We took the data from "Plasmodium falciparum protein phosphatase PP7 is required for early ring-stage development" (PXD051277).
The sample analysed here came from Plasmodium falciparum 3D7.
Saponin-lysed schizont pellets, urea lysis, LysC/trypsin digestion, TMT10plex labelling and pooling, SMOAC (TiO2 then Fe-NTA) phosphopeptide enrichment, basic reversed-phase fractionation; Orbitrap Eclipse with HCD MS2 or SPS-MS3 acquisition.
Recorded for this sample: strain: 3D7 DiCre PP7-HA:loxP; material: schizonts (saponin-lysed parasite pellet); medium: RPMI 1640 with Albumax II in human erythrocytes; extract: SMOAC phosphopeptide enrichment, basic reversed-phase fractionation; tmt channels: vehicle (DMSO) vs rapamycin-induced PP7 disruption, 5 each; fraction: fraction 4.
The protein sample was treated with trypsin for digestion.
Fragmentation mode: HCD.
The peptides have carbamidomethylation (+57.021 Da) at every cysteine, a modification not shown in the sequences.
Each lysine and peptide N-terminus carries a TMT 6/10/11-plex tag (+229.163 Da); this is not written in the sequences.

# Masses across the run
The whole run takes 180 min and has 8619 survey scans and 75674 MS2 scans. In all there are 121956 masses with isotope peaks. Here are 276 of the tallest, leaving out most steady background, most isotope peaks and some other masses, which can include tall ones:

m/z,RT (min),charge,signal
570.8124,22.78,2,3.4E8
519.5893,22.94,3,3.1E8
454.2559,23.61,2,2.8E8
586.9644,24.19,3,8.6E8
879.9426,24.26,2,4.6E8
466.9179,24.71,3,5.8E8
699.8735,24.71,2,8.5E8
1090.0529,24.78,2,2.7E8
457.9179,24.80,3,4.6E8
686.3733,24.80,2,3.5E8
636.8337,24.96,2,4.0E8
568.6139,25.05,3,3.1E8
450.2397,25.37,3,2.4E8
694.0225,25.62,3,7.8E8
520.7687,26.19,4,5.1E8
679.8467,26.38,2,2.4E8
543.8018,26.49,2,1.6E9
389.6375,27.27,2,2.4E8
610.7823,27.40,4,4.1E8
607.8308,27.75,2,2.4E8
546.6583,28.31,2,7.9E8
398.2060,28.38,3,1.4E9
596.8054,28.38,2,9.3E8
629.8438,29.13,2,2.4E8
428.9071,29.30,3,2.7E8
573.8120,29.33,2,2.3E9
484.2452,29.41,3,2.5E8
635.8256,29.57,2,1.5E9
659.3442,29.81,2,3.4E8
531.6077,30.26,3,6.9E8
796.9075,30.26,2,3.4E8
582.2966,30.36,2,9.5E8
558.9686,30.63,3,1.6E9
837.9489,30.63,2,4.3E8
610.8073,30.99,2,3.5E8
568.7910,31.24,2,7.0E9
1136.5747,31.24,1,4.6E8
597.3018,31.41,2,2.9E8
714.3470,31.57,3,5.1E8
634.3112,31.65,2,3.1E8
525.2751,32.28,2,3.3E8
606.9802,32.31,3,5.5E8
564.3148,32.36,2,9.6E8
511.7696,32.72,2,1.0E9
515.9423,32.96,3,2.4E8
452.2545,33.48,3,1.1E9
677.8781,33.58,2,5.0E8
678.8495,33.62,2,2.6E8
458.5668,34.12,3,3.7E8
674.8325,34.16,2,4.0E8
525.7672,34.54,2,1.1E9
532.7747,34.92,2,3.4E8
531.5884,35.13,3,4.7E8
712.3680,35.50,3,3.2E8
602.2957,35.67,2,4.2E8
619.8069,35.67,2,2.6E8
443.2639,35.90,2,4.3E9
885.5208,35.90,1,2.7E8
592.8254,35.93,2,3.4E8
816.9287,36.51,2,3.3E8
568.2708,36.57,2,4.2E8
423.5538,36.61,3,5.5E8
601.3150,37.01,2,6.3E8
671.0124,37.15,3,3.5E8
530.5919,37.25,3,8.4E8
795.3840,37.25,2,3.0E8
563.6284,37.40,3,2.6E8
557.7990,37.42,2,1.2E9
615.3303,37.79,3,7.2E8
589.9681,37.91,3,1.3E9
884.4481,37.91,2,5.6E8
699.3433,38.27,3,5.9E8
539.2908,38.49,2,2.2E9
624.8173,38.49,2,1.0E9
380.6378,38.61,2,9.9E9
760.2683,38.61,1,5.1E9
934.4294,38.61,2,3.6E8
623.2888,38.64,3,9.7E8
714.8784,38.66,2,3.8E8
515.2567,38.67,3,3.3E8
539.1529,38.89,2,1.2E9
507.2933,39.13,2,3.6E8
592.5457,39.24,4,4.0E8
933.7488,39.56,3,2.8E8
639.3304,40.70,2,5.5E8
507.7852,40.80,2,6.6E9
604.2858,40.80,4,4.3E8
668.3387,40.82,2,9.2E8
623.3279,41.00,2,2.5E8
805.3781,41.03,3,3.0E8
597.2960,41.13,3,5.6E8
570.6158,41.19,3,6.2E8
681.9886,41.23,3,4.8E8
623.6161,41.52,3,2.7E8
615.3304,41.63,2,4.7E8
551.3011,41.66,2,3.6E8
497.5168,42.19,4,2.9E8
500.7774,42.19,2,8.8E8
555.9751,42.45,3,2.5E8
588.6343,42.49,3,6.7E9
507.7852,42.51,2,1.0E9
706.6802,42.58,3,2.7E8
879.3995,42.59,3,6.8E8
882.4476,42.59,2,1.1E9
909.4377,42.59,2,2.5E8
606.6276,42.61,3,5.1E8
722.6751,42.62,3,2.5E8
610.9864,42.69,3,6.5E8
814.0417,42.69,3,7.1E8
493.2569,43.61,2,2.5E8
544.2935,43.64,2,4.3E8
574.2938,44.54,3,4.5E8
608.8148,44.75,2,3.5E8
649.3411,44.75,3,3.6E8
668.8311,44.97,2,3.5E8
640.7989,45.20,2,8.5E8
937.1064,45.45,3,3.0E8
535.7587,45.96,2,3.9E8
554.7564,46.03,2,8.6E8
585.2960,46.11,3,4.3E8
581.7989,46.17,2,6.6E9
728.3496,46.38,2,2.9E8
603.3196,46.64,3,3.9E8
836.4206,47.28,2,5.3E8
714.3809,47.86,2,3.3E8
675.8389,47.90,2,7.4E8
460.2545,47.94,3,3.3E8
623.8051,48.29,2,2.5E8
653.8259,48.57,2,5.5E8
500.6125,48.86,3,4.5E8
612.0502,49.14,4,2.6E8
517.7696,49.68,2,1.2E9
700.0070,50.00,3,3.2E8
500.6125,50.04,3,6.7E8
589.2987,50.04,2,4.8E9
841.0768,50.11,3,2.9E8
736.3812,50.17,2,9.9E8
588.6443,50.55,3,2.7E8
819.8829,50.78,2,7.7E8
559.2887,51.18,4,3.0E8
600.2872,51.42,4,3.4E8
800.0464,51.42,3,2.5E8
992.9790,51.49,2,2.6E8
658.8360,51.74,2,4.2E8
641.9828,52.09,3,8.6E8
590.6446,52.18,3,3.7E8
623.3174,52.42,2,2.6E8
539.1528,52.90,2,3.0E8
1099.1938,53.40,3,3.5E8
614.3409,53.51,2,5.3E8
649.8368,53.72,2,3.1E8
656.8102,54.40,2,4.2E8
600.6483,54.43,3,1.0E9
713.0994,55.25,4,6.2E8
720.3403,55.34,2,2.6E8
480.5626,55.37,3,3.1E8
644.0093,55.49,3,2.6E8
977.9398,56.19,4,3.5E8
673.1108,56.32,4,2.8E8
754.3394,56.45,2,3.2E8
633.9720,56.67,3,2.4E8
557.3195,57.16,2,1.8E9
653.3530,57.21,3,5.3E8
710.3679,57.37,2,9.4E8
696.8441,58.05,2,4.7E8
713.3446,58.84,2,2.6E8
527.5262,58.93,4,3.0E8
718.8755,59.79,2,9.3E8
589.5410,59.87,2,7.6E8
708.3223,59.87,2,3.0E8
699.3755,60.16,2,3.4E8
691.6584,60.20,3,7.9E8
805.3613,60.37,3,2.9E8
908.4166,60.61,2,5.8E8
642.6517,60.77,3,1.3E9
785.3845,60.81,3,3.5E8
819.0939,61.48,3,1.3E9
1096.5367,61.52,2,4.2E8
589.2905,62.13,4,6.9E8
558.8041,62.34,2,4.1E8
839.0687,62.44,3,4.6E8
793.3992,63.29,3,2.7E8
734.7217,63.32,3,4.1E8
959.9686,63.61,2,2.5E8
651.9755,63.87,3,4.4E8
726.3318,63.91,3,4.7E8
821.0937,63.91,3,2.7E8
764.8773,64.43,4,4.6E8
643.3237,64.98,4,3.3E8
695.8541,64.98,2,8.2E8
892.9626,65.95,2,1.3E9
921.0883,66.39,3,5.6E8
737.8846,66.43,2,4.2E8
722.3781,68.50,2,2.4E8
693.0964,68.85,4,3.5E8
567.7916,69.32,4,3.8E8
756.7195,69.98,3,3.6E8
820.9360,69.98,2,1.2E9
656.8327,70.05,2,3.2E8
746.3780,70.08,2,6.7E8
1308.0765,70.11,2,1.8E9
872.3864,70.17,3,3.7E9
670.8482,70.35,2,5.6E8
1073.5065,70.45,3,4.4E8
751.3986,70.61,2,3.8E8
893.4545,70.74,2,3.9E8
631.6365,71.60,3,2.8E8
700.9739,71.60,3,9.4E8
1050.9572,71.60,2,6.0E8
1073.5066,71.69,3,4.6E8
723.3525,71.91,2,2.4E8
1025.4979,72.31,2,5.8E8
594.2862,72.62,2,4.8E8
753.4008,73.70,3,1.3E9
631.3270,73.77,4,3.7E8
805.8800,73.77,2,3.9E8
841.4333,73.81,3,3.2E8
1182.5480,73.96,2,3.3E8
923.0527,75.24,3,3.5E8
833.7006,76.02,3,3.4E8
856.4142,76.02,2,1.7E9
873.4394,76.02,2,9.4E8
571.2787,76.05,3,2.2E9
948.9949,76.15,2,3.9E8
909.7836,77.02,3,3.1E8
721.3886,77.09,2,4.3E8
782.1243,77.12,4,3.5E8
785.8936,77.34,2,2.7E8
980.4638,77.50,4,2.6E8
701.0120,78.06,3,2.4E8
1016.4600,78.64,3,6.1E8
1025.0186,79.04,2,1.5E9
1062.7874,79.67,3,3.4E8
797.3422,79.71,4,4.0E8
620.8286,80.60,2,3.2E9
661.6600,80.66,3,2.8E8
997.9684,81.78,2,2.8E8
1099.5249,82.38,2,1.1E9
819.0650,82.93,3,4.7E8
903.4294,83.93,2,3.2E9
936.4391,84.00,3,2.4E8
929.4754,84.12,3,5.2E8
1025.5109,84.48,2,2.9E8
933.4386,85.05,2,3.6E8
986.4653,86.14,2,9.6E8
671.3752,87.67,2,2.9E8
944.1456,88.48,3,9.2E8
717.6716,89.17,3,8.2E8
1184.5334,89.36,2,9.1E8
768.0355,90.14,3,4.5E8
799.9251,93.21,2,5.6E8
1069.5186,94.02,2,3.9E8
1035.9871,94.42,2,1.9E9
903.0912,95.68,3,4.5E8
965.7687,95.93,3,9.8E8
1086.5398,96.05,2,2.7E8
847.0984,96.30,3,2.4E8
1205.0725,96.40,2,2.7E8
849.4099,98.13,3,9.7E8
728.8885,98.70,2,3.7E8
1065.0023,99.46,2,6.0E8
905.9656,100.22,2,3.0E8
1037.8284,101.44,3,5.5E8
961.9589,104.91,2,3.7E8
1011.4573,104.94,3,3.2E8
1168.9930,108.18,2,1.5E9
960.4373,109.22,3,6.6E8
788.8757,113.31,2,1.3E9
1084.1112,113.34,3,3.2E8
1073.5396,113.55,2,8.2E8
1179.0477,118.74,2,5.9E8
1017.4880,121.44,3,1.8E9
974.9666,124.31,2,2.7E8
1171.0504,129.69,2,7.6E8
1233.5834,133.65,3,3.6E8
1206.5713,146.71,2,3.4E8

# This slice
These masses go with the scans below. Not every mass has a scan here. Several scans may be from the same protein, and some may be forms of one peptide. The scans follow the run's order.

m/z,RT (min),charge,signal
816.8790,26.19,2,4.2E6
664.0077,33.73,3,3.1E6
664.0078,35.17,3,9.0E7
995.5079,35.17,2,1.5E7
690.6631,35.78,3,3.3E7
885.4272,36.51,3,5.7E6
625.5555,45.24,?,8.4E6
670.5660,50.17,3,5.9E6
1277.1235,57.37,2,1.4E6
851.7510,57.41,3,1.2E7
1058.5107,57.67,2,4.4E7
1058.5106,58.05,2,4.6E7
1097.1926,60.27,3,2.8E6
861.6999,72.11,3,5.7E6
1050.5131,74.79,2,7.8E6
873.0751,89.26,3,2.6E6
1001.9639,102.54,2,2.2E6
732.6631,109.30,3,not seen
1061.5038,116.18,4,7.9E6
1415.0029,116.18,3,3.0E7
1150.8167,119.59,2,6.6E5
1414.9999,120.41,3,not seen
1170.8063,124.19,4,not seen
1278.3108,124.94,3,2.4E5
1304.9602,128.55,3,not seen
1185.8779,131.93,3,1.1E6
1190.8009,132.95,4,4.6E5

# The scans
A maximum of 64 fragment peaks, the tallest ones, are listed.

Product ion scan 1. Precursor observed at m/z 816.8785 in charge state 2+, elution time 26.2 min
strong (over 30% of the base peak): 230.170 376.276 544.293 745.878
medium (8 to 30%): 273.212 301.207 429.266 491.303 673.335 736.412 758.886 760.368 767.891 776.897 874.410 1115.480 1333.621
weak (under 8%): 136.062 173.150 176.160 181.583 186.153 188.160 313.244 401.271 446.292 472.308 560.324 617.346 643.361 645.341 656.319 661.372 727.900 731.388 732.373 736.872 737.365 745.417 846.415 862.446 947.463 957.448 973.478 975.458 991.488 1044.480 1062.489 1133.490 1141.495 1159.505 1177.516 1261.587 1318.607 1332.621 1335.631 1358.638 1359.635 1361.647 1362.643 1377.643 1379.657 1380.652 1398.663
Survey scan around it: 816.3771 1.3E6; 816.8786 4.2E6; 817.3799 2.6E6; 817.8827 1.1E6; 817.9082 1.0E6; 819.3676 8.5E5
Marked peaks:
376.276: y1
491.303: y2
301.207: b1
429.266: b2
544.293: b3
673.335: b4
760.368: b5
874.410: b6
975.458: b7
560.324: y3-H3PO4
661.372: y4-H3PO4
862.446: y6-H3PO4
991.488: y7-H3PO4
957.448: b7-H2O
1044.480: b8-H3PO4
1159.505: b9-H3PO4
273.212: a1
401.271: a2
645.341: a4
732.373: a5
846.415: a6
947.463: a7
767.891: precursor-H3PO4^2
230.170: whole tag
Top candidate: AQDESNTS(+79.97)DK, high
Protein: CCAAT-box DNA binding protein subunit B (PF3D7_0618000, C6KT20)

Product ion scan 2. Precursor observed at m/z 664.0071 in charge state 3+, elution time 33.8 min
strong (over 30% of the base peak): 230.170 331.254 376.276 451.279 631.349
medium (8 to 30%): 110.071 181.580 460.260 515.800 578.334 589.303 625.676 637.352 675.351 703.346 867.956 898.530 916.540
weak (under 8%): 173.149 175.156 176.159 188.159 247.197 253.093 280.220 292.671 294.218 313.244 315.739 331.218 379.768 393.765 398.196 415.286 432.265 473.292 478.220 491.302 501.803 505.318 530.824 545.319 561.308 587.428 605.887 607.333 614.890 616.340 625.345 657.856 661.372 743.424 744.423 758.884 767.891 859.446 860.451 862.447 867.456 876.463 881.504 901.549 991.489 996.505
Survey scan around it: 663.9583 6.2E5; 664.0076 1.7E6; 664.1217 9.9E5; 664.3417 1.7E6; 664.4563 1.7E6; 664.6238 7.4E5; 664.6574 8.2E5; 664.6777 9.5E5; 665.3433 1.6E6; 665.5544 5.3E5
Relative to scan 1, this peptide measures about 357.26 Da heavier. The peaks in common include that scan's y1 and y2. Moved by the same mass: scan 1's b3 to 901.549 (b4 here).
Marked peaks:
376.276: y1
491.302: y2
578.334: y3
587.428: b1
294.218: b1^2
393.765: b3^2
901.549: b4
451.279: b4^2
515.800: b5^2
616.340: b7^2
473.292: y2-H2O
561.308: y3-NH3
661.372: y4-H3PO4
862.447: y6-H3PO4
991.489: y7-H3PO4
607.333: b7-H2O^2
657.856: b8-H3PO4^2
758.884: b10-H3PO4^2
631.349: precursor-H3PO4^3
230.170: whole tag
Top candidate: KAQDESNT(+79.97)SDK, low; or KAQDES(+79.97)NTSDK, low
The fragments leave the site open.
Protein: CCAAT-box DNA binding protein subunit B (PF3D7_0618000, C6KT20)

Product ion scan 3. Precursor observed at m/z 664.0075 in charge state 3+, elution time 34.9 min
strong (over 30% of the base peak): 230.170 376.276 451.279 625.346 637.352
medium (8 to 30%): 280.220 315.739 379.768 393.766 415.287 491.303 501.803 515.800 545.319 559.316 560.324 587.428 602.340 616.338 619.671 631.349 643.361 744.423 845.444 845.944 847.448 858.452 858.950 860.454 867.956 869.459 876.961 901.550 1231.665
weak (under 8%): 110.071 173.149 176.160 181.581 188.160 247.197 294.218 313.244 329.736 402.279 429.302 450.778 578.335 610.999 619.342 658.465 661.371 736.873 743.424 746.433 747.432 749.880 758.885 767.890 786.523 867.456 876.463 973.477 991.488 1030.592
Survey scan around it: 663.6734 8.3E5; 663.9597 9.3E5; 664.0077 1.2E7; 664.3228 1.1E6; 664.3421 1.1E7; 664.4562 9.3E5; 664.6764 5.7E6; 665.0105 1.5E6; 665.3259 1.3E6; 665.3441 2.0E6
Against scan 1, this peptide measures about 357.26 Da heavier. The peaks in common include scan 1's y1 and y2. Moved by the same mass: scan 1's b1 to 658.465 (b2 here), b2 to 786.523 (b3 here), b3 to 901.550 (b4 here), b4 to 1030.592 (b5 here), b6 to 1231.665 (b7 here).
Marked peaks:
376.276: y1
491.303: y2
578.335: y3
587.428: b1
294.218: b1^2
658.465: b2
329.736: b2^2
786.523: b3
393.766: b3^2
901.550: b4
451.279: b4^2
1030.592: b5
515.800: b5^2
559.316: b6^2
1231.665: b7
616.338: b7^2
560.324: y3-H2O
661.371: y4-H3PO4
991.488: y7-H3PO4
758.885: b10-H3PO4^2
631.349: precursor-H3PO4^3
230.170: whole tag
Top candidate: KAQDESNT(+79.97)SDK, low; or KAQDESNTS(+79.97)DK, low
The fragments leave the site open.
Protein: CCAAT-box DNA binding protein subunit B (PF3D7_0618000, C6KT20)

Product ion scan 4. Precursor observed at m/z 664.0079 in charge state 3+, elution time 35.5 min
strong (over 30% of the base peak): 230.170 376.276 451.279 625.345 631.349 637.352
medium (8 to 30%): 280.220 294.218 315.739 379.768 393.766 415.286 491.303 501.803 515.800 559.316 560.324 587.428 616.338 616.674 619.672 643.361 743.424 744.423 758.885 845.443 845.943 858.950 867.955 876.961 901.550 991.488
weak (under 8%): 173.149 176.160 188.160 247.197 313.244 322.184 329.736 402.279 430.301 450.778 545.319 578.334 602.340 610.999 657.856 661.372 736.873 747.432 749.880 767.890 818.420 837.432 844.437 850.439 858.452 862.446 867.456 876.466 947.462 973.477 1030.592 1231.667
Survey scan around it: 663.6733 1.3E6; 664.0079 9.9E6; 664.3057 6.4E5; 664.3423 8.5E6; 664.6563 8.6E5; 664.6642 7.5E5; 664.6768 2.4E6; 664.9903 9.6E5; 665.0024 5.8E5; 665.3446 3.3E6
Relative to scan 1, the neutral mass is about 357.26 Da heavier. Recurring here: scan 1's y1 and y2. Moved by the same mass: scan 1's b3 to 901.550 (b4 here), b4 to 1030.592 (b5 here), b6 to 1231.667 (b7 here).
Marked peaks:
376.276: y1
491.303: y2
578.334: y3
587.428: b1
294.218: b1^2
329.736: b2^2
393.766: b3^2
901.550: b4
451.279: b4^2
1030.592: b5
515.800: b5^2
559.316: b6^2
1231.667: b7
616.338: b7^2
560.324: y3-H2O
661.372: y4-H3PO4
862.446: y6-H3PO4
991.488: y7-H3PO4
657.856: b8-H3PO4^2
758.885: b10-H3PO4^2
631.349: precursor-H3PO4^3
230.170: whole tag
Top candidate: KAQDESNT(+79.97)SDK, fairly high; or KAQDESNTS(+79.97)DK, very low
The fragments leave the site open.
Protein: CCAAT-box DNA binding protein subunit B (PF3D7_0618000, C6KT20)

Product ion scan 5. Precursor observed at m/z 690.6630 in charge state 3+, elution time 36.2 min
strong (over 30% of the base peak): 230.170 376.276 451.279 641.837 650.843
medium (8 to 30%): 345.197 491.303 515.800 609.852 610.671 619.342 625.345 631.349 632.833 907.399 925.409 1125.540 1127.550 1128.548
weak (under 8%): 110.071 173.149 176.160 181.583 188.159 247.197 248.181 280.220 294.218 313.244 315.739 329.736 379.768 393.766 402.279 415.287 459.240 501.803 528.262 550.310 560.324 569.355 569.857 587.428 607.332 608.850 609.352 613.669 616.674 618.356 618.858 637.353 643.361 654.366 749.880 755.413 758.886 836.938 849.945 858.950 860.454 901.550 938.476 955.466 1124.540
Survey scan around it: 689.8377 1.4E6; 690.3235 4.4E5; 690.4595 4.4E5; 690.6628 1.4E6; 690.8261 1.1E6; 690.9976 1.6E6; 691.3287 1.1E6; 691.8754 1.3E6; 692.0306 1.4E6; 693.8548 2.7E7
Against scan 4, this peptide measures about 79.97 Da heavier. The peaks in common include that scan's b1^2, b2^2, b3^2, b4, b4^2, b5^2, y1 and y2.
Marked peaks:
376.276: y1
491.303: y2
587.428: b1
294.218: b1^2
329.736: b2^2
393.766: b3^2
901.550: b4
451.279: b4^2
515.800: b5^2
560.324: y3-H3PO4
550.310: b6-H3PO4^2
607.332: b7-H3PO4^2
230.170: whole tag
Top candidate: KAQDES(+79.97)NTS(+79.97)DK, medium; or KAQDES(+79.97)NT(+79.97)SDK, very low
The fragments leave the site open.
Protein: CCAAT-box DNA binding protein subunit B (PF3D7_0618000, C6KT20)

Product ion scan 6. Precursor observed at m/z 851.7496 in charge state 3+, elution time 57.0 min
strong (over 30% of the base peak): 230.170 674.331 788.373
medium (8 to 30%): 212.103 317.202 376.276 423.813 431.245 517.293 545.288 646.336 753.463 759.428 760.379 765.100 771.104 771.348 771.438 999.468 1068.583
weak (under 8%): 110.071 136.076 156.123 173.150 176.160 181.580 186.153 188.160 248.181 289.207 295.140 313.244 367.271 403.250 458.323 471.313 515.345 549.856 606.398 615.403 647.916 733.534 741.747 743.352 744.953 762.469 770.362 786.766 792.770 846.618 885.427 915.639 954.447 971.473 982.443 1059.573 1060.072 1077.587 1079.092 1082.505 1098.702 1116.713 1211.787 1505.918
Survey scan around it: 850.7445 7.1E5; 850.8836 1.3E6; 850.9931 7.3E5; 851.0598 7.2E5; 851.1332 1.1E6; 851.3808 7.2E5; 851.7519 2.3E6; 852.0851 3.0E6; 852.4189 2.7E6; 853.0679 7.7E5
Marked peaks:
376.276: y1
733.534: y2
367.271: y2^2
846.618: y3
423.813: y3^2
317.202: b1
431.245: b2
545.288: b3
674.331: b4
788.373: b5
885.427: b6
999.468: b7
915.639: y4-H3PO4
458.323: y4-H3PO4^2
515.345: y5-H3PO4^2
770.362: b5-H2O
771.348: b5-NH3
982.443: b7-NH3
1082.505: b8-CH4SO
289.207: a1
403.250: a2
517.293: a3
646.336: a4
760.379: a5
971.473: a7
212.103: int. NP
230.170: whole tag
Top candidate: SNNENPNM(+15.99)LS(+79.97)NS(+79.97)LKK, high
Protein: CCAAT-box DNA binding protein subunit B (PF3D7_0618000, C6KT20)

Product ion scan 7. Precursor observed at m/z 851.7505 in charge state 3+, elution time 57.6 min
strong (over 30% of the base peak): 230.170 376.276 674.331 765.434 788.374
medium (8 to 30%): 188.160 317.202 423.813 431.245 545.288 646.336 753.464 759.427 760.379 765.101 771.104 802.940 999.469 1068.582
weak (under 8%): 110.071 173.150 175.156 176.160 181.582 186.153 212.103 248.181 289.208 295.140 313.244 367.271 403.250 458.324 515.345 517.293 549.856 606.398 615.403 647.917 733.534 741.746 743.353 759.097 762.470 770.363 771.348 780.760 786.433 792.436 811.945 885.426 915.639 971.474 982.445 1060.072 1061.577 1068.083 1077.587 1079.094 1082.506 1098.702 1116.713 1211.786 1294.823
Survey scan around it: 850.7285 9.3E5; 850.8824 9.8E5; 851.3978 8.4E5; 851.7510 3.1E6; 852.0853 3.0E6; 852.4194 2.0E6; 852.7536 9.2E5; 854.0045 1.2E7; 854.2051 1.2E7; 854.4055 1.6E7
The same precursor as scan 6. Recurring here: scan 6's b4, b5, b6, b7, y1, y2, y2^2 and y3^2.
Marked peaks:
376.276: y1
733.534: y2
367.271: y2^2
423.813: y3^2
317.202: b1
431.245: b2
545.288: b3
674.331: b4
788.374: b5
885.426: b6
999.469: b7
915.639: y4-H3PO4
458.324: y4-H3PO4^2
515.345: y5-H3PO4^2
770.363: b5-H2O
771.348: b5-NH3
982.445: b7-NH3
1082.506: b8-CH4SO
289.208: a1
403.250: a2
517.293: a3
646.336: a4
760.379: a5
971.474: a7
230.170: whole tag
Top candidate: SNNENPNM(+15.99)LS(+79.97)NS(+79.97)LKK, high
Protein: CCAAT-box DNA binding protein subunit B (PF3D7_0618000, C6KT20)

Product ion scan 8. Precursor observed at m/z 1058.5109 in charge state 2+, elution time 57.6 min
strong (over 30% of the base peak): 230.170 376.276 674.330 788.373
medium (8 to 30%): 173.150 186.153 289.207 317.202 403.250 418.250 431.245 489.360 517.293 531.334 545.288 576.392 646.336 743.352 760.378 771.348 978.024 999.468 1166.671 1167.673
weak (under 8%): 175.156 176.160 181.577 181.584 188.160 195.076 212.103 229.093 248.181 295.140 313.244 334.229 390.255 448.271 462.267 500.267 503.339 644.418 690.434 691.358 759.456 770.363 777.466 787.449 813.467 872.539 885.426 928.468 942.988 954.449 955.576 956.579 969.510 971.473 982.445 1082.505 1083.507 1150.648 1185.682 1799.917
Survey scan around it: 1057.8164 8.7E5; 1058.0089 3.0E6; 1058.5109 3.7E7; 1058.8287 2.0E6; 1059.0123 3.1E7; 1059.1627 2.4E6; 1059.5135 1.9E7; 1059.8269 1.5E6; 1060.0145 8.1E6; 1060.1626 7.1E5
Against scan 6, the neutral mass is about 437.22 Da lighter. The peaks in common include that scan's b1, b2, b3, b4, b5, b6, b7 and y1.
Marked peaks:
376.276: y1
489.360: y2
576.392: y3
690.434: y4
317.202: b1
431.245: b2
545.288: b3
674.330: b4
788.373: b5
885.426: b6
999.468: b7
759.456: y5-H3PO4
872.539: y6-H3PO4
770.363: b5-H2O
771.348: b5-NH3
982.445: b7-NH3
1082.505: b8-CH4SO
289.207: a1
403.250: a2
517.293: a3
646.336: a4
760.378: a5
971.473: a7
212.103: int. NP
229.093: int. NN
230.170: whole tag
1083.507: b8-CH4SO+i
Top candidate: SNNENPNM(+15.99)LS(+79.97)NSLK, high
Protein: CCAAT-box DNA binding protein subunit B (PF3D7_0618000, C6KT20)

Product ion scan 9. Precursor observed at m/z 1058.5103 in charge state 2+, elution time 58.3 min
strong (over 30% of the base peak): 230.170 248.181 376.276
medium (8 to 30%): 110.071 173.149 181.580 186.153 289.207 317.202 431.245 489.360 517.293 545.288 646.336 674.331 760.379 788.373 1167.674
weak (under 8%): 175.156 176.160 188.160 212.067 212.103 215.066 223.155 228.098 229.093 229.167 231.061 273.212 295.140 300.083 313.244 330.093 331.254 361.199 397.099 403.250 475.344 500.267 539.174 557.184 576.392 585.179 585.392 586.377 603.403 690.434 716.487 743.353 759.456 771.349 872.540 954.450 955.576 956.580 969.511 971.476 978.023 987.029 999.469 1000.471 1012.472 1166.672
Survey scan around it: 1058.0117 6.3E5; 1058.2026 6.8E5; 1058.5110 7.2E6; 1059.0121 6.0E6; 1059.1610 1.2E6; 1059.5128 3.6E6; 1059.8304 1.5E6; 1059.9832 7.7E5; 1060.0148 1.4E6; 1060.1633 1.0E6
The same precursor as scan 8. Shared peaks include that scan's b3, b4, b5, b7, y1, y2, y3 and y4.
Marked peaks:
376.276: y1
489.360: y2
576.392: y3
690.434: y4
317.202: b1
431.245: b2
545.288: b3
674.331: b4
788.373: b5
999.469: b7
759.456: y5-H3PO4
872.540: y6-H3PO4
771.349: b5-NH3
289.207: a1
403.250: a2
517.293: a3
646.336: a4
760.379: a5
971.476: a7
230.170: whole tag
1000.471: b7+i
Top candidate: SNNENPNM(+15.99)LS(+79.97)NSLK, high
Protein: CCAAT-box DNA binding protein subunit B (PF3D7_0618000, C6KT20)

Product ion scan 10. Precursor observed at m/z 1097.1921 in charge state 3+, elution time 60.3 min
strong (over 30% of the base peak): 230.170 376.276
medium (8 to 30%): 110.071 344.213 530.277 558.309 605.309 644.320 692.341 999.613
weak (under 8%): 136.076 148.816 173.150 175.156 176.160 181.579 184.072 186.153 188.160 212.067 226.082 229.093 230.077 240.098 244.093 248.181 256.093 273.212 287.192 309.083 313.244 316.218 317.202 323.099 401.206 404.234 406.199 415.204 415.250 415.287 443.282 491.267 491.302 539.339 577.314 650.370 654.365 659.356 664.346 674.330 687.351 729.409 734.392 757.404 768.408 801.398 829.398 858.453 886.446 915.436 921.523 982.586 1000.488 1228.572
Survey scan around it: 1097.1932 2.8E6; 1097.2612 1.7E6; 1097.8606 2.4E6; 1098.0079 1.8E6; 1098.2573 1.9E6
Marked peaks:
376.276: y1
539.339: y2
287.192: b1
415.250: b2
530.277: b3
644.320: b4
757.404: b5
886.446: b6
1000.488: b7
1228.572: b9
650.370: y3-H2O
921.523: y6-CH4SO
729.409: a5
858.453: a6
136.076: immonium Y
230.170: whole tag
Top candidate: GQDNLENNNQVNNNYDTQGIM(+15.99)EYK, fairly high
Protein: CCAAT-box DNA binding protein subunit B (PF3D7_0618000, C6KT20)

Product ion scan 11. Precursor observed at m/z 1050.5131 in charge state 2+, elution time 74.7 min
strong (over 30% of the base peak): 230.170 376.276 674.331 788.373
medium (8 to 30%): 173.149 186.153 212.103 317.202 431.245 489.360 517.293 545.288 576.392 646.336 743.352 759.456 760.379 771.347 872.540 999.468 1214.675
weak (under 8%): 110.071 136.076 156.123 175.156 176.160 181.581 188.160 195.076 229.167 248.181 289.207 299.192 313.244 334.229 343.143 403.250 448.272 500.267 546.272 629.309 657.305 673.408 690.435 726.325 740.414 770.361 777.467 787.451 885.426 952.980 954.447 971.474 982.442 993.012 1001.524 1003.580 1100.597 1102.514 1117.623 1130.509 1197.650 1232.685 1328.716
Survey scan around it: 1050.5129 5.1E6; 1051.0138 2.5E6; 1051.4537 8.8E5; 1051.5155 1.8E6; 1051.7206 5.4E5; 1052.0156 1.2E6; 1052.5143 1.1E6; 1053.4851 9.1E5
Compared with scan 9, this peptide measures about 15.99 Da lighter. Recurring here: that scan's b3, b4, b5, b7, y1, y2, y3 and y4.
Marked peaks:
376.276: y1
489.360: y2
576.392: y3
690.435: y4
317.202: b1
431.245: b2
545.288: b3
674.331: b4
788.373: b5
885.426: b6
999.468: b7
1130.509: b8
673.408: y4-NH3
759.456: y5-H3PO4
872.540: y6-H3PO4
1003.580: y7-H3PO4
1117.623: y8-H3PO4
1214.675: y9-H3PO4
1328.716: y10-H3PO4
657.305: b4-NH3
770.361: b5-H2O
771.347: b5-NH3
982.442: b7-NH3
289.207: a1
403.250: a2
517.293: a3
646.336: a4
760.379: a5
971.474: a7
1102.514: a8
1001.524: precursor-H3PO4^2
212.103: int. NP
343.143: int. PNM
230.170: whole tag
Top candidate: SNNENPNMLS(+79.97)NSLK, high
Protein: CCAAT-box DNA binding protein subunit B (PF3D7_0618000, C6KT20)

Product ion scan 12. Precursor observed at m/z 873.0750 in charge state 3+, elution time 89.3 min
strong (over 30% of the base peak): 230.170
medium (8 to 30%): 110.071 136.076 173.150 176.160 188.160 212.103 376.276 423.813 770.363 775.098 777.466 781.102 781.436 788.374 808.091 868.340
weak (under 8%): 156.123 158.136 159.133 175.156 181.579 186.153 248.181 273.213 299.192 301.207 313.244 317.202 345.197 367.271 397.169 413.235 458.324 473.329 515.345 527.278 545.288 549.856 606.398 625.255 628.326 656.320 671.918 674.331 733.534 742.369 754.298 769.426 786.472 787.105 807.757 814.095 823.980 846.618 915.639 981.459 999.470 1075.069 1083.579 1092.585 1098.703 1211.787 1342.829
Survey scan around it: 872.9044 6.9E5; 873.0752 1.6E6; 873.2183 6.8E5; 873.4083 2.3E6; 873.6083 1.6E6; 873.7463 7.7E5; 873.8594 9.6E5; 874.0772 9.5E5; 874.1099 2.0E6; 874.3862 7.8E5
Against scan 7, this peptide measures about 63.97 Da heavier. Shared peaks include that scan's y1, y2, y2^2 and y3^2.
Marked peaks:
376.276: y1
733.534: y2
367.271: y2^2
846.618: y3
423.813: y3^2
397.169: b1
625.255: b3
754.298: b4
868.340: b5
915.639: y4-H3PO4
458.324: y4-H3PO4^2
515.345: y5-H3PO4^2
413.235: b2-H3PO4
527.278: b3-H3PO4
656.320: b4-H3PO4
770.363: b5-H3PO4
981.459: b7-H3PO4
230.170: whole tag
Top candidate: S(+79.97)NNENPNMLS(+79.97)NS(+79.97)LKK, fairly high
Protein: CCAAT-box DNA binding protein subunit B (PF3D7_0618000, C6KT20)

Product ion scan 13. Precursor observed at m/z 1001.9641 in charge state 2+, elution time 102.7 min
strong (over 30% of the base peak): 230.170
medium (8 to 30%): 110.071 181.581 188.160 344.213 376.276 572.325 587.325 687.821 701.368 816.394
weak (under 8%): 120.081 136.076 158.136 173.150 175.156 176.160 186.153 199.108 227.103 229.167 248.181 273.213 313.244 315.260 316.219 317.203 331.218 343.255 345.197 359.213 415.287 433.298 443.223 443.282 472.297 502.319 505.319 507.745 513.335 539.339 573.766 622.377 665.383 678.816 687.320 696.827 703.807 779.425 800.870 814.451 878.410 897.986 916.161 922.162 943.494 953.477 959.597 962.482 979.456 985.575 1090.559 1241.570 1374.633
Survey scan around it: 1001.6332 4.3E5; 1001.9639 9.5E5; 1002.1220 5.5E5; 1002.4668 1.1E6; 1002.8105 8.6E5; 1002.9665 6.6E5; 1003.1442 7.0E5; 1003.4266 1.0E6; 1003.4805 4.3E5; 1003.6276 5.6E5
Marked peaks:
376.276: y1
433.298: y2
343.255: b1
472.297: b2
587.325: b3
701.368: b4
816.394: b5
979.456: b6
415.287: y2-H2O
502.319: y3-H3PO4
665.383: y4-H3PO4
779.425: y5-H3PO4
315.260: a1
120.081: immonium F
136.076: immonium Y
230.170: whole tag
Top candidate: LEDNDYFNYS(+79.97)GK, high
Protein: CCAAT-box DNA binding protein subunit B (PF3D7_0618000, C6KT20)

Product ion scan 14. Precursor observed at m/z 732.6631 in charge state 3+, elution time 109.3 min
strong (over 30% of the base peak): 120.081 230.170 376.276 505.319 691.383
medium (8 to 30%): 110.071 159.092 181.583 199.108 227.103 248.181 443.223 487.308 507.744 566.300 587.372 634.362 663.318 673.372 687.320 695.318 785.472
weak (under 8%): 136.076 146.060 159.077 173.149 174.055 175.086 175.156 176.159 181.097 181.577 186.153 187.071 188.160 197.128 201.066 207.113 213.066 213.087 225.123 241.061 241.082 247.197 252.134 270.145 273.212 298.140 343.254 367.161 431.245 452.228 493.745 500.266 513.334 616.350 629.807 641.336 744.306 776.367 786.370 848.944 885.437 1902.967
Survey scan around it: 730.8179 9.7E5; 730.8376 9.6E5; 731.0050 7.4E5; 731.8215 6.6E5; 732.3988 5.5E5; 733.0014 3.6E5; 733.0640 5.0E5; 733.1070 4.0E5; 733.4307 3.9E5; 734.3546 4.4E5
Relative to scan 8, the neutral mass is about 79.96 Da heavier. The peaks in common include that scan's b2, b6 and y1.
Marked peaks:
376.276: y1
431.245: b2
885.437: b6
230.170: whole tag
Top candidate: SNNENPNM(+15.99)LS(+79.97)NS(+79.97)LK, low
Protein: CCAAT-box DNA binding protein subunit B (PF3D7_0618000, C6KT20), if the peptide is right

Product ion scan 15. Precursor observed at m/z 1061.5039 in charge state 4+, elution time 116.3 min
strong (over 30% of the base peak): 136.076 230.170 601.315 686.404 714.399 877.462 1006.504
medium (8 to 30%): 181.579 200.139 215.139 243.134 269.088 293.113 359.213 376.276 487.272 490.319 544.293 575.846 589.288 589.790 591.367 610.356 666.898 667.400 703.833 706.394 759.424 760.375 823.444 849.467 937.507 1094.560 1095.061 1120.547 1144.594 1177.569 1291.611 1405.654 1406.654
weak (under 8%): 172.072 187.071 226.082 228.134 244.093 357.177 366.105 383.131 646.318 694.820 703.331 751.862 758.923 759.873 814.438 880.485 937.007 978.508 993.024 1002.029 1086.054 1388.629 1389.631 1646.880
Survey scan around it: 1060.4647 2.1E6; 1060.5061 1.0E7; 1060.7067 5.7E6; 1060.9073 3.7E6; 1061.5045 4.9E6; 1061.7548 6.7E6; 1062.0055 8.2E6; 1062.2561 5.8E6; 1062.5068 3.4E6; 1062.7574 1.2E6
Marked peaks:
376.276: y1
490.319: y2
591.367: y3
706.394: y4
575.846: y6^2
359.213: b1
487.272: b2
544.293: b3
601.315: b4
714.399: b5
877.462: b6
1006.504: b7
1120.547: b8
1177.569: b9
1291.611: b10
1405.654: b11
610.356: y7-H3PO4^2
666.898: y8-H3PO4^2
1388.629: b11-NH3
686.404: a5
849.467: a6
978.508: a7
172.072: int. NG
187.071: int. GE
200.139: int. NI-CO
215.139: int. IE-CO
226.082: int. EN-H2O
228.134: int. NI
243.134: int. IE
244.093: int. EN
293.113: int. YE
357.177: int. NIE
136.076: immonium Y
230.170: whole tag
667.400: y8-H3PO4^2+i
1389.631: b11-NH3+i
1406.654: b11+i
Top candidate: EQGGLYENGNNIEIVGEENIES(+79.97)DIS(+79.97)SKDTNK, fairly high; or EQGGLYENGNNIEIVGEENIES(+79.97)DISS(+79.97)KDTNK, very low
The fragments leave the site open.
Protein: CCAAT-box DNA binding protein subunit B (PF3D7_0618000, C6KT20)

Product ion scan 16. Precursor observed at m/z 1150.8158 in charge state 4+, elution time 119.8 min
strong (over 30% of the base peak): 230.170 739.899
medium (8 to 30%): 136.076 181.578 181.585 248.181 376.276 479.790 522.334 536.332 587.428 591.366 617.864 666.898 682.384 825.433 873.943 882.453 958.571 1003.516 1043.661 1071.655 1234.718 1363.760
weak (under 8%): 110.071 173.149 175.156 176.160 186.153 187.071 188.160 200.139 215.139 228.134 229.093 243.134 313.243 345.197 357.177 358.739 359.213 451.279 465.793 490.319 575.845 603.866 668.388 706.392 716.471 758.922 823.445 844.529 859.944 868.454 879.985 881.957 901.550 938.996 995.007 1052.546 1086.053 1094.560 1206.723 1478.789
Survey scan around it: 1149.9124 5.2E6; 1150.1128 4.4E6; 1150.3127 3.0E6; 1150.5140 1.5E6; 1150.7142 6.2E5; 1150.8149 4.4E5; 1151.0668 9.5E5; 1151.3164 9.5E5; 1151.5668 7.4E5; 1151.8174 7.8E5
Relative to scan 15, this peptide measures about 357.25 Da heavier. Shared peaks include scan 15's y1, y2, y3, y4 and y6^2. Moved by the same mass: that scan's b1 to 716.471 (b2 here), b2 to 844.529 (b3 here), b3 to 901.550 (b4 here), b4 to 958.571 (b5 here), b5 to 1071.655 (b6 here).
Marked peaks:
376.276: y1
490.319: y2
591.366: y3
706.392: y4
575.845: y6^2
587.428: b1
716.471: b2
358.739: b2^2
844.529: b3
901.550: b4
451.279: b4^2
958.571: b5
479.790: b5^2
1071.655: b6
536.332: b6^2
1234.718: b7
617.864: b7^2
1363.760: b8
682.384: b8^2
881.957: b12^2
666.898: y8-H3PO4^2
1043.661: a6
1206.723: a7
228.134: int. GGL
357.177: int. NIE
136.076: immonium Y
230.170: whole tag
Top candidate: KEQGGLYENGNNIEIVGEENIES(+79.97)DIS(+79.97)SKDTNK, medium; or KEQGGLYENGNNIEIVGEENIES(+79.97)DISS(+79.97)KDTNK, very low
The fragments leave the site open.
Protein: CCAAT-box DNA binding protein subunit B (PF3D7_0618000, C6KT20)

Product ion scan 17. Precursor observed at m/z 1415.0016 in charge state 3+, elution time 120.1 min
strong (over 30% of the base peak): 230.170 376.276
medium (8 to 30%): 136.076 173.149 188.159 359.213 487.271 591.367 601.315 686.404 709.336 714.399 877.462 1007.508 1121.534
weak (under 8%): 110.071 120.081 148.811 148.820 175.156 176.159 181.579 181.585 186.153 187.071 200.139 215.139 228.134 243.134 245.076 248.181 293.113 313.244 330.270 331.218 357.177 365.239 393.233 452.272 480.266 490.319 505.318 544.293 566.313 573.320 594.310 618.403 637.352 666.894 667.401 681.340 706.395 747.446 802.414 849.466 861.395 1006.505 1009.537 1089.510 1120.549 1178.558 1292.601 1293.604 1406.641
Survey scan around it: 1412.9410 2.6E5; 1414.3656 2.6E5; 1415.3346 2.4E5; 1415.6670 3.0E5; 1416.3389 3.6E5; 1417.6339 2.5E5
Marked peaks:
376.276: y1
490.319: y2
591.367: y3
706.395: y4
359.213: b1
487.271: b2
544.293: b3
601.315: b4
714.399: b5
877.462: b6
1006.505: b7
1120.549: b8
666.894: y8-H3PO4^2
331.218: a1
573.320: a4
686.404: a5
849.466: a6
228.134: int. GGL
357.177: int. NIE
136.076: immonium Y
230.170: whole tag
667.401: y8-H3PO4^2+i
1007.508: b7+i
Top candidate: EQGGLYENGNNIEIVGEENIES(+79.97)DIS(+79.97)SKDTNK, low; or EQGGLYENGNNIEIVGEENIES(+79.97)DISS(+79.97)KDTNK, very low; or EQGGLYENGNNIEIVGEENIESDIS(+79.97)S(+79.97)KDTNK, very low
The fragments leave the site open.
Protein: CCAAT-box DNA binding protein subunit B (PF3D7_0618000, C6KT20)

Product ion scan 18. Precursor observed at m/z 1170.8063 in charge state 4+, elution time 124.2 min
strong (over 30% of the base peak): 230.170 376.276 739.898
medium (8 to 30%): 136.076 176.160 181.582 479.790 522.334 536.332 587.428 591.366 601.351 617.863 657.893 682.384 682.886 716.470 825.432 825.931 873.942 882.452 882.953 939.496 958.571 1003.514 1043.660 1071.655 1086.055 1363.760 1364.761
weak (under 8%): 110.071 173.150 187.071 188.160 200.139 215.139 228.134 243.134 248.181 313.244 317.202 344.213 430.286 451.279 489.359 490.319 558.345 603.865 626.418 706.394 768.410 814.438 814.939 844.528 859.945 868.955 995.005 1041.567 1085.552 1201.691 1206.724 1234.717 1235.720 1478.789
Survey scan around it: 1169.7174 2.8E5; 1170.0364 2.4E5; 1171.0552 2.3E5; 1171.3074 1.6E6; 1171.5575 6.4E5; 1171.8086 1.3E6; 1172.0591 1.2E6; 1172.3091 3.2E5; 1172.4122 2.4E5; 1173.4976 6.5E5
Against scan 15, this peptide measures about 437.21 Da heavier. Recurring here: that scan's y1, y2, y3 and y4.
Marked peaks:
376.276: y1
490.319: y2
591.366: y3
706.394: y4
587.428: b1
716.470: b2
844.528: b3
451.279: b4^2
958.571: b5
479.790: b5^2
1071.655: b6
536.332: b6^2
1234.717: b7
617.863: b7^2
1363.760: b8
682.384: b8^2
1043.660: a6
1206.724: a7
228.134: int. GGL
136.076: immonium Y
230.170: whole tag
682.886: b8^2+i
1235.720: b7+i
1364.761: b8+i
Top candidate: KEQGGLYENGNNIEIVGEENIES(+79.97)DIS(+79.97)S(+79.97)KDTNK, medium
Protein: CCAAT-box DNA binding protein subunit B (PF3D7_0618000, C6KT20), if the peptide is right

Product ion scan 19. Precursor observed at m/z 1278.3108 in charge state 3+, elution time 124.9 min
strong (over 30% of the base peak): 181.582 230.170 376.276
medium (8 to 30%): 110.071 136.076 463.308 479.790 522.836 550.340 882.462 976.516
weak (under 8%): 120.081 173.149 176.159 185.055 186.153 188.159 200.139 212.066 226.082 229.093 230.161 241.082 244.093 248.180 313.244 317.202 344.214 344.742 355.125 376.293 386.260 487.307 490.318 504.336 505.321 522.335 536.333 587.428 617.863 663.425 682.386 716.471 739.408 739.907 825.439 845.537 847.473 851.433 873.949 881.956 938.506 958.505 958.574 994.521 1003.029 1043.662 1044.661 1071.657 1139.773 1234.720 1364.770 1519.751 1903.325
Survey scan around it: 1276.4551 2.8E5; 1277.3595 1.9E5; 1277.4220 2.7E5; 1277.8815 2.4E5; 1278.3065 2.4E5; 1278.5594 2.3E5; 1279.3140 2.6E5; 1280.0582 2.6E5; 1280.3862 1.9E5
Marked peaks:
376.276: y1
463.308: y2
550.340: y3
663.425: y4
587.428: b1
716.471: b2
958.574: b5
479.790: b5^2
1071.657: b6
536.333: b6^2
1234.720: b7
617.863: b7^2
682.386: b8^2
739.408: b9^2
881.956: b12^2
938.506: b13^2
1003.029: b14^2
847.473: y6-H3PO4
976.516: y7-H3PO4
1043.662: a6
136.076: immonium Y
230.170: whole tag
739.907: b9^2+i
1044.661: a6+i
Top candidate: KEQGGLYENGNNIEIVGEENIES(+79.97)DISSK, high
Protein: CCAAT-box DNA binding protein subunit B (PF3D7_0618000, C6KT20)

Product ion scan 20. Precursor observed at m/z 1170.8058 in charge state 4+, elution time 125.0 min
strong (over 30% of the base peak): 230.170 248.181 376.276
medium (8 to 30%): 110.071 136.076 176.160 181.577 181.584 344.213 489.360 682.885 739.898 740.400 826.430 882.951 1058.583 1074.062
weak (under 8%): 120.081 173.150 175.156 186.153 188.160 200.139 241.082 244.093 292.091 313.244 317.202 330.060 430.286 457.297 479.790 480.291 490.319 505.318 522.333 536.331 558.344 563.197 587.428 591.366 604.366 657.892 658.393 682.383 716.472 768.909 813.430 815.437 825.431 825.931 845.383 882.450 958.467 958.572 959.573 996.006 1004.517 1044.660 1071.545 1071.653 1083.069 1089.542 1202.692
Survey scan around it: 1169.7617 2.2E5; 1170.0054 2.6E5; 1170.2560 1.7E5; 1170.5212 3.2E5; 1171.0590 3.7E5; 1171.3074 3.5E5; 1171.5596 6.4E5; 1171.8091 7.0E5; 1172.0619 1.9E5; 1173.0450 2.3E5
Relative to scan 15, this peptide measures about 437.21 Da heavier. Recurring here: scan 15's y1, y2 and y3.
Marked peaks:
376.276: y1
490.319: y2
591.366: y3
587.428: b1
716.472: b2
958.572: b5
479.790: b5^2
1071.653: b6
536.331: b6^2
682.383: b8^2
136.076: immonium Y
230.170: whole tag
Top candidate: KEQGGLYENGNNIEIVGEENIES(+79.97)DIS(+79.97)S(+79.97)KDTNK, low; or KEQGGLY(+79.97)ENGNNIEIVGEENIES(+79.97)DISS(+79.97)KDTNK, very low
The fragments leave the site open.
Protein: CCAAT-box DNA binding protein subunit B (PF3D7_0618000, C6KT20), if the peptide is right

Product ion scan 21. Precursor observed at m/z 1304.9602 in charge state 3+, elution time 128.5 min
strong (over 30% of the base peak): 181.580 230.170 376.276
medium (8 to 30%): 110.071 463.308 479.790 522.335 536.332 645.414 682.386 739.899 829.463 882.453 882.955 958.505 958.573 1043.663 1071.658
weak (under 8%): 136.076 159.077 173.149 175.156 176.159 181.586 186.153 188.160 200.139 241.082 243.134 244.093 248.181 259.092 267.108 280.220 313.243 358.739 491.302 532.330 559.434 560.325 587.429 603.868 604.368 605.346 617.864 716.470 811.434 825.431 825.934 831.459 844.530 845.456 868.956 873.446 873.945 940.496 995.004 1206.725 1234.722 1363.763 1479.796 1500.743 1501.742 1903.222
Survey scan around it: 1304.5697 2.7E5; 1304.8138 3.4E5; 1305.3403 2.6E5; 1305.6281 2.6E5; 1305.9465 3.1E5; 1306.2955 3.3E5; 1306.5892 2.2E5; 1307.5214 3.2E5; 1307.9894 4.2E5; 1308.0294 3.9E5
Against scan 19, the neutral mass is about 79.95 Da heavier. Shared peaks include that scan's b5^2, b6, b6^2, b7, b7^2, b8^2, y1 and y2.
Marked peaks:
376.276: y1
463.308: y2
587.429: b1
716.470: b2
358.739: b2^2
844.530: b3
958.573: b5
479.790: b5^2
1071.658: b6
536.332: b6^2
1234.722: b7
617.864: b7^2
1363.763: b8
682.386: b8^2
532.330: y3-H3PO4
645.414: y4-H3PO4
873.446: b12-NH3^2
559.434: a1
1043.663: a6
1206.725: a7
136.076: immonium Y
230.170: whole tag
873.945: b12-NH3^2+i
Top candidate: KEQGGLYENGNNIEIVGEENIES(+79.97)DIS(+79.97)SK, fairly high
Protein: CCAAT-box DNA binding protein subunit B (PF3D7_0618000, C6KT20)

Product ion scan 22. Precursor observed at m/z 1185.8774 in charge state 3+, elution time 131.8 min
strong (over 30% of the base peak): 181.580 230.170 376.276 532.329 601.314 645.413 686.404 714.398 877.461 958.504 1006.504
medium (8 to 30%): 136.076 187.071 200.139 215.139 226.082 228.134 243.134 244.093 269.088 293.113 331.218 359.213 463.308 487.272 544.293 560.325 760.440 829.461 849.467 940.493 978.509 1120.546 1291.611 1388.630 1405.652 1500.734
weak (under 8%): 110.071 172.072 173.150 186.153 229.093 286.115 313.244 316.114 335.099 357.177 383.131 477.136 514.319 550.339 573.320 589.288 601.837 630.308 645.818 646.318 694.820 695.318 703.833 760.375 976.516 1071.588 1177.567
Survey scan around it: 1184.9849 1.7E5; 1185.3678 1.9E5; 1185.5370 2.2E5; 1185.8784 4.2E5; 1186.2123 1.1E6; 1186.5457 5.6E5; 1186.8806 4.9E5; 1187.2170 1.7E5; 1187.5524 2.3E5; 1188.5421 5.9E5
Compared with scan 21, the neutral mass is about 357.25 Da lighter. Shared peaks include scan 21's y1 and y2. Moved by the same mass: that scan's b2 to 359.213 (b1 here), b3 to 487.272 (b2 here), b5 to 601.314 (b4 here), b6 to 714.398 (b5 here), b7 to 877.461 (b6 here).
Marked peaks:
376.276: y1
463.308: y2
630.308: y3
359.213: b1
487.272: b2
544.293: b3
601.314: b4
714.398: b5
877.461: b6
1006.504: b7
1120.546: b8
1177.567: b9
1291.611: b10
1405.652: b11
532.329: y3-H3PO4
645.413: y4-H3PO4
760.440: y5-H3PO4
1388.630: b11-NH3
1500.734: b12-H2O
331.218: a1
573.320: a4
686.404: a5
849.467: a6
978.509: a7
172.072: int. NG
187.071: int. GE
200.139: int. NI-CO
215.139: int. IE-CO
226.082: int. EN-H2O
228.134: int. NI
229.093: int. NN
243.134: int. IE
244.093: int. EN
286.115: int. NGN
293.113: int. YE
316.114: int. GEE
357.177: int. NIE
136.076: immonium Y
230.170: whole tag
Top candidate: EQGGLYENGNNIEIVGEENIES(+79.97)DIS(+79.97)SK, high
Protein: CCAAT-box DNA binding protein subunit B (PF3D7_0618000, C6KT20)

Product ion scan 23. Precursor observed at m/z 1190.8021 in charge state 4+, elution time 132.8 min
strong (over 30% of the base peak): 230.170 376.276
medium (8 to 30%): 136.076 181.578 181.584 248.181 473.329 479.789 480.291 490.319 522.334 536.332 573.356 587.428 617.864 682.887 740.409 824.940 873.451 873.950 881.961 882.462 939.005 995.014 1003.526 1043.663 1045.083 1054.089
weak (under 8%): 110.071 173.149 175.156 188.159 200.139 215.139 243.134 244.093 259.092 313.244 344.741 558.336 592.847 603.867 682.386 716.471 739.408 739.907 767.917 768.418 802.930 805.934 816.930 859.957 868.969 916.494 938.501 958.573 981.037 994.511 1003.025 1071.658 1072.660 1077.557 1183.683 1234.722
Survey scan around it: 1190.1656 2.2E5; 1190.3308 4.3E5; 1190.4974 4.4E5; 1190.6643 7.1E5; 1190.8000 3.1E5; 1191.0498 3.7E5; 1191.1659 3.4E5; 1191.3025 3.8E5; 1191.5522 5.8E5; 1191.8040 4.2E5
Compared with scan 21, this peptide measures about 847.32 Da heavier. The peaks in common include that scan's b5, b5^2, b6, b6^2, b7, b7^2, b8^2 and y1.
Marked peaks:
376.276: y1
490.319: y2
587.428: b1
716.471: b2
958.573: b5
479.789: b5^2
1071.658: b6
536.332: b6^2
1234.722: b7
617.864: b7^2
682.386: b8^2
739.408: b9^2
767.917: b10^2
824.940: b11^2
881.961: b12^2
938.501: b13^2
1003.025: b14^2
573.356: y3-H3PO4
873.451: b12-NH3^2
994.511: b14-NH3^2
1043.663: a6
136.076: immonium Y
230.170: whole tag
739.907: b9^2+i
740.409: b9^2+2i
768.418: b10^2+i
873.950: b12-NH3^2+i
882.462: b12^2+i
939.005: b13^2+i
995.014: b14-NH3^2+i
1072.660: b6+i
Top candidate: KEQGGLYENGNNIEIVGEENIES(+79.97)DIS(+79.97)S(+79.97)KDT(+79.97)NK, medium
Protein: CCAAT-box DNA binding protein subunit B (PF3D7_0618000, C6KT20), if the peptide is right

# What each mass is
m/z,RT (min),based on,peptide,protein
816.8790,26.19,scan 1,AQDESNTS(+79.97)DK,CCAAT-box DNA binding protein subunit B (C6KT20)
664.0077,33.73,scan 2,KAQDESNT(+79.97)SDK (site uncertain),CCAAT-box DNA binding protein subunit B (C6KT20)
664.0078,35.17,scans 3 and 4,KAQDESNT(+79.97)SDK (site uncertain),CCAAT-box DNA binding protein subunit B (C6KT20)
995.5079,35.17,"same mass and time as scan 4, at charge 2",KAQDESNT(+79.97)SDK (site uncertain),CCAAT-box DNA binding protein subunit B (C6KT20)
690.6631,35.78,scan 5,KAQDES(+79.97)NTS(+79.97)DK (site uncertain),CCAAT-box DNA binding protein subunit B (C6KT20)
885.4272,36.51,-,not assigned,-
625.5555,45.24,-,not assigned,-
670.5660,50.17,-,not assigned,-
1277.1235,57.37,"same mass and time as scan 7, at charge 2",SNNENPNM(+15.99)LS(+79.97)NS(+79.97)LKK,CCAAT-box DNA binding protein subunit B (C6KT20)
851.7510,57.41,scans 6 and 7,SNNENPNM(+15.99)LS(+79.97)NS(+79.97)LKK,CCAAT-box DNA binding protein subunit B (C6KT20)
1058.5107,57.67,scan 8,SNNENPNM(+15.99)LS(+79.97)NSLK,CCAAT-box DNA binding protein subunit B (C6KT20)
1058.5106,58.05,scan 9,SNNENPNM(+15.99)LS(+79.97)NSLK,CCAAT-box DNA binding protein subunit B (C6KT20)
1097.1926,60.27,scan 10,GQDNLENNNQVNNNYDTQGIM(+15.99)EYK,CCAAT-box DNA binding protein subunit B (C6KT20)
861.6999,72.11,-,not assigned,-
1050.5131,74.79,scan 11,SNNENPNMLS(+79.97)NSLK,CCAAT-box DNA binding protein subunit B (C6KT20)
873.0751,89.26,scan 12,S(+79.97)NNENPNMLS(+79.97)NS(+79.97)LKK,CCAAT-box DNA binding protein subunit B (C6KT20)
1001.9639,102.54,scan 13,LEDNDYFNYS(+79.97)GK,CCAAT-box DNA binding protein subunit B (C6KT20)
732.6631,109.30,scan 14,SNNENPNM(+15.99)LS(+79.97)NS(+79.97)LK (uncertain),"CCAAT-box DNA binding protein subunit B (C6KT20), if the peptide is right"
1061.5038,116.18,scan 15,EQGGLYENGNNIEIVGEENIES(+79.97)DIS(+79.97)SKDTNK (site uncertain),CCAAT-box DNA binding protein subunit B (C6KT20)
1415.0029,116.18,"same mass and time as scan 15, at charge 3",EQGGLYENGNNIEIVGEENIES(+79.97)DIS(+79.97)SKDTNK (site uncertain),CCAAT-box DNA binding protein subunit B (C6KT20)
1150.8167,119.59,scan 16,KEQGGLYENGNNIEIVGEENIES(+79.97)DIS(+79.97)SKDTNK (site uncertain),CCAAT-box DNA binding protein subunit B (C6KT20)
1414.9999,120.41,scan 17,EQGGLYENGNNIEIVGEENIES(+79.97)DIS(+79.97)SKDTNK (site uncertain),CCAAT-box DNA binding protein subunit B (C6KT20)
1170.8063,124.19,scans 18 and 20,KEQGGLYENGNNIEIVGEENIES(+79.97)DIS(+79.97)S(+79.97)KDTNK (uncertain),"CCAAT-box DNA binding protein subunit B (C6KT20), if the peptide is right"
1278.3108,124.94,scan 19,KEQGGLYENGNNIEIVGEENIES(+79.97)DISSK,CCAAT-box DNA binding protein subunit B (C6KT20)
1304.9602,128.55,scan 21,KEQGGLYENGNNIEIVGEENIES(+79.97)DIS(+79.97)SK,CCAAT-box DNA binding protein subunit B (C6KT20)
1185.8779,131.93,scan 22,EQGGLYENGNNIEIVGEENIES(+79.97)DIS(+79.97)SK,CCAAT-box DNA binding protein subunit B (C6KT20)
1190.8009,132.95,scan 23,KEQGGLYENGNNIEIVGEENIES(+79.97)DIS(+79.97)S(+79.97)KDT(+79.97)NK (uncertain),"CCAAT-box DNA binding protein subunit B (C6KT20), if the peptide is right"

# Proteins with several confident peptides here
- Scans 1, 2, 3, 4, 5, 6, 7, 8, 9, 10, 11, 12, 13, 15, 16, 17, 19, 21 and 22: 10 peptides of CCAAT-box DNA binding protein subunit B (PF3D7_0618000, C6KT20). These scans cover residues 25-36, 39-49 and 66-135 of its 795 residues. Scans 14, 18, 20 and 23 may belong here too.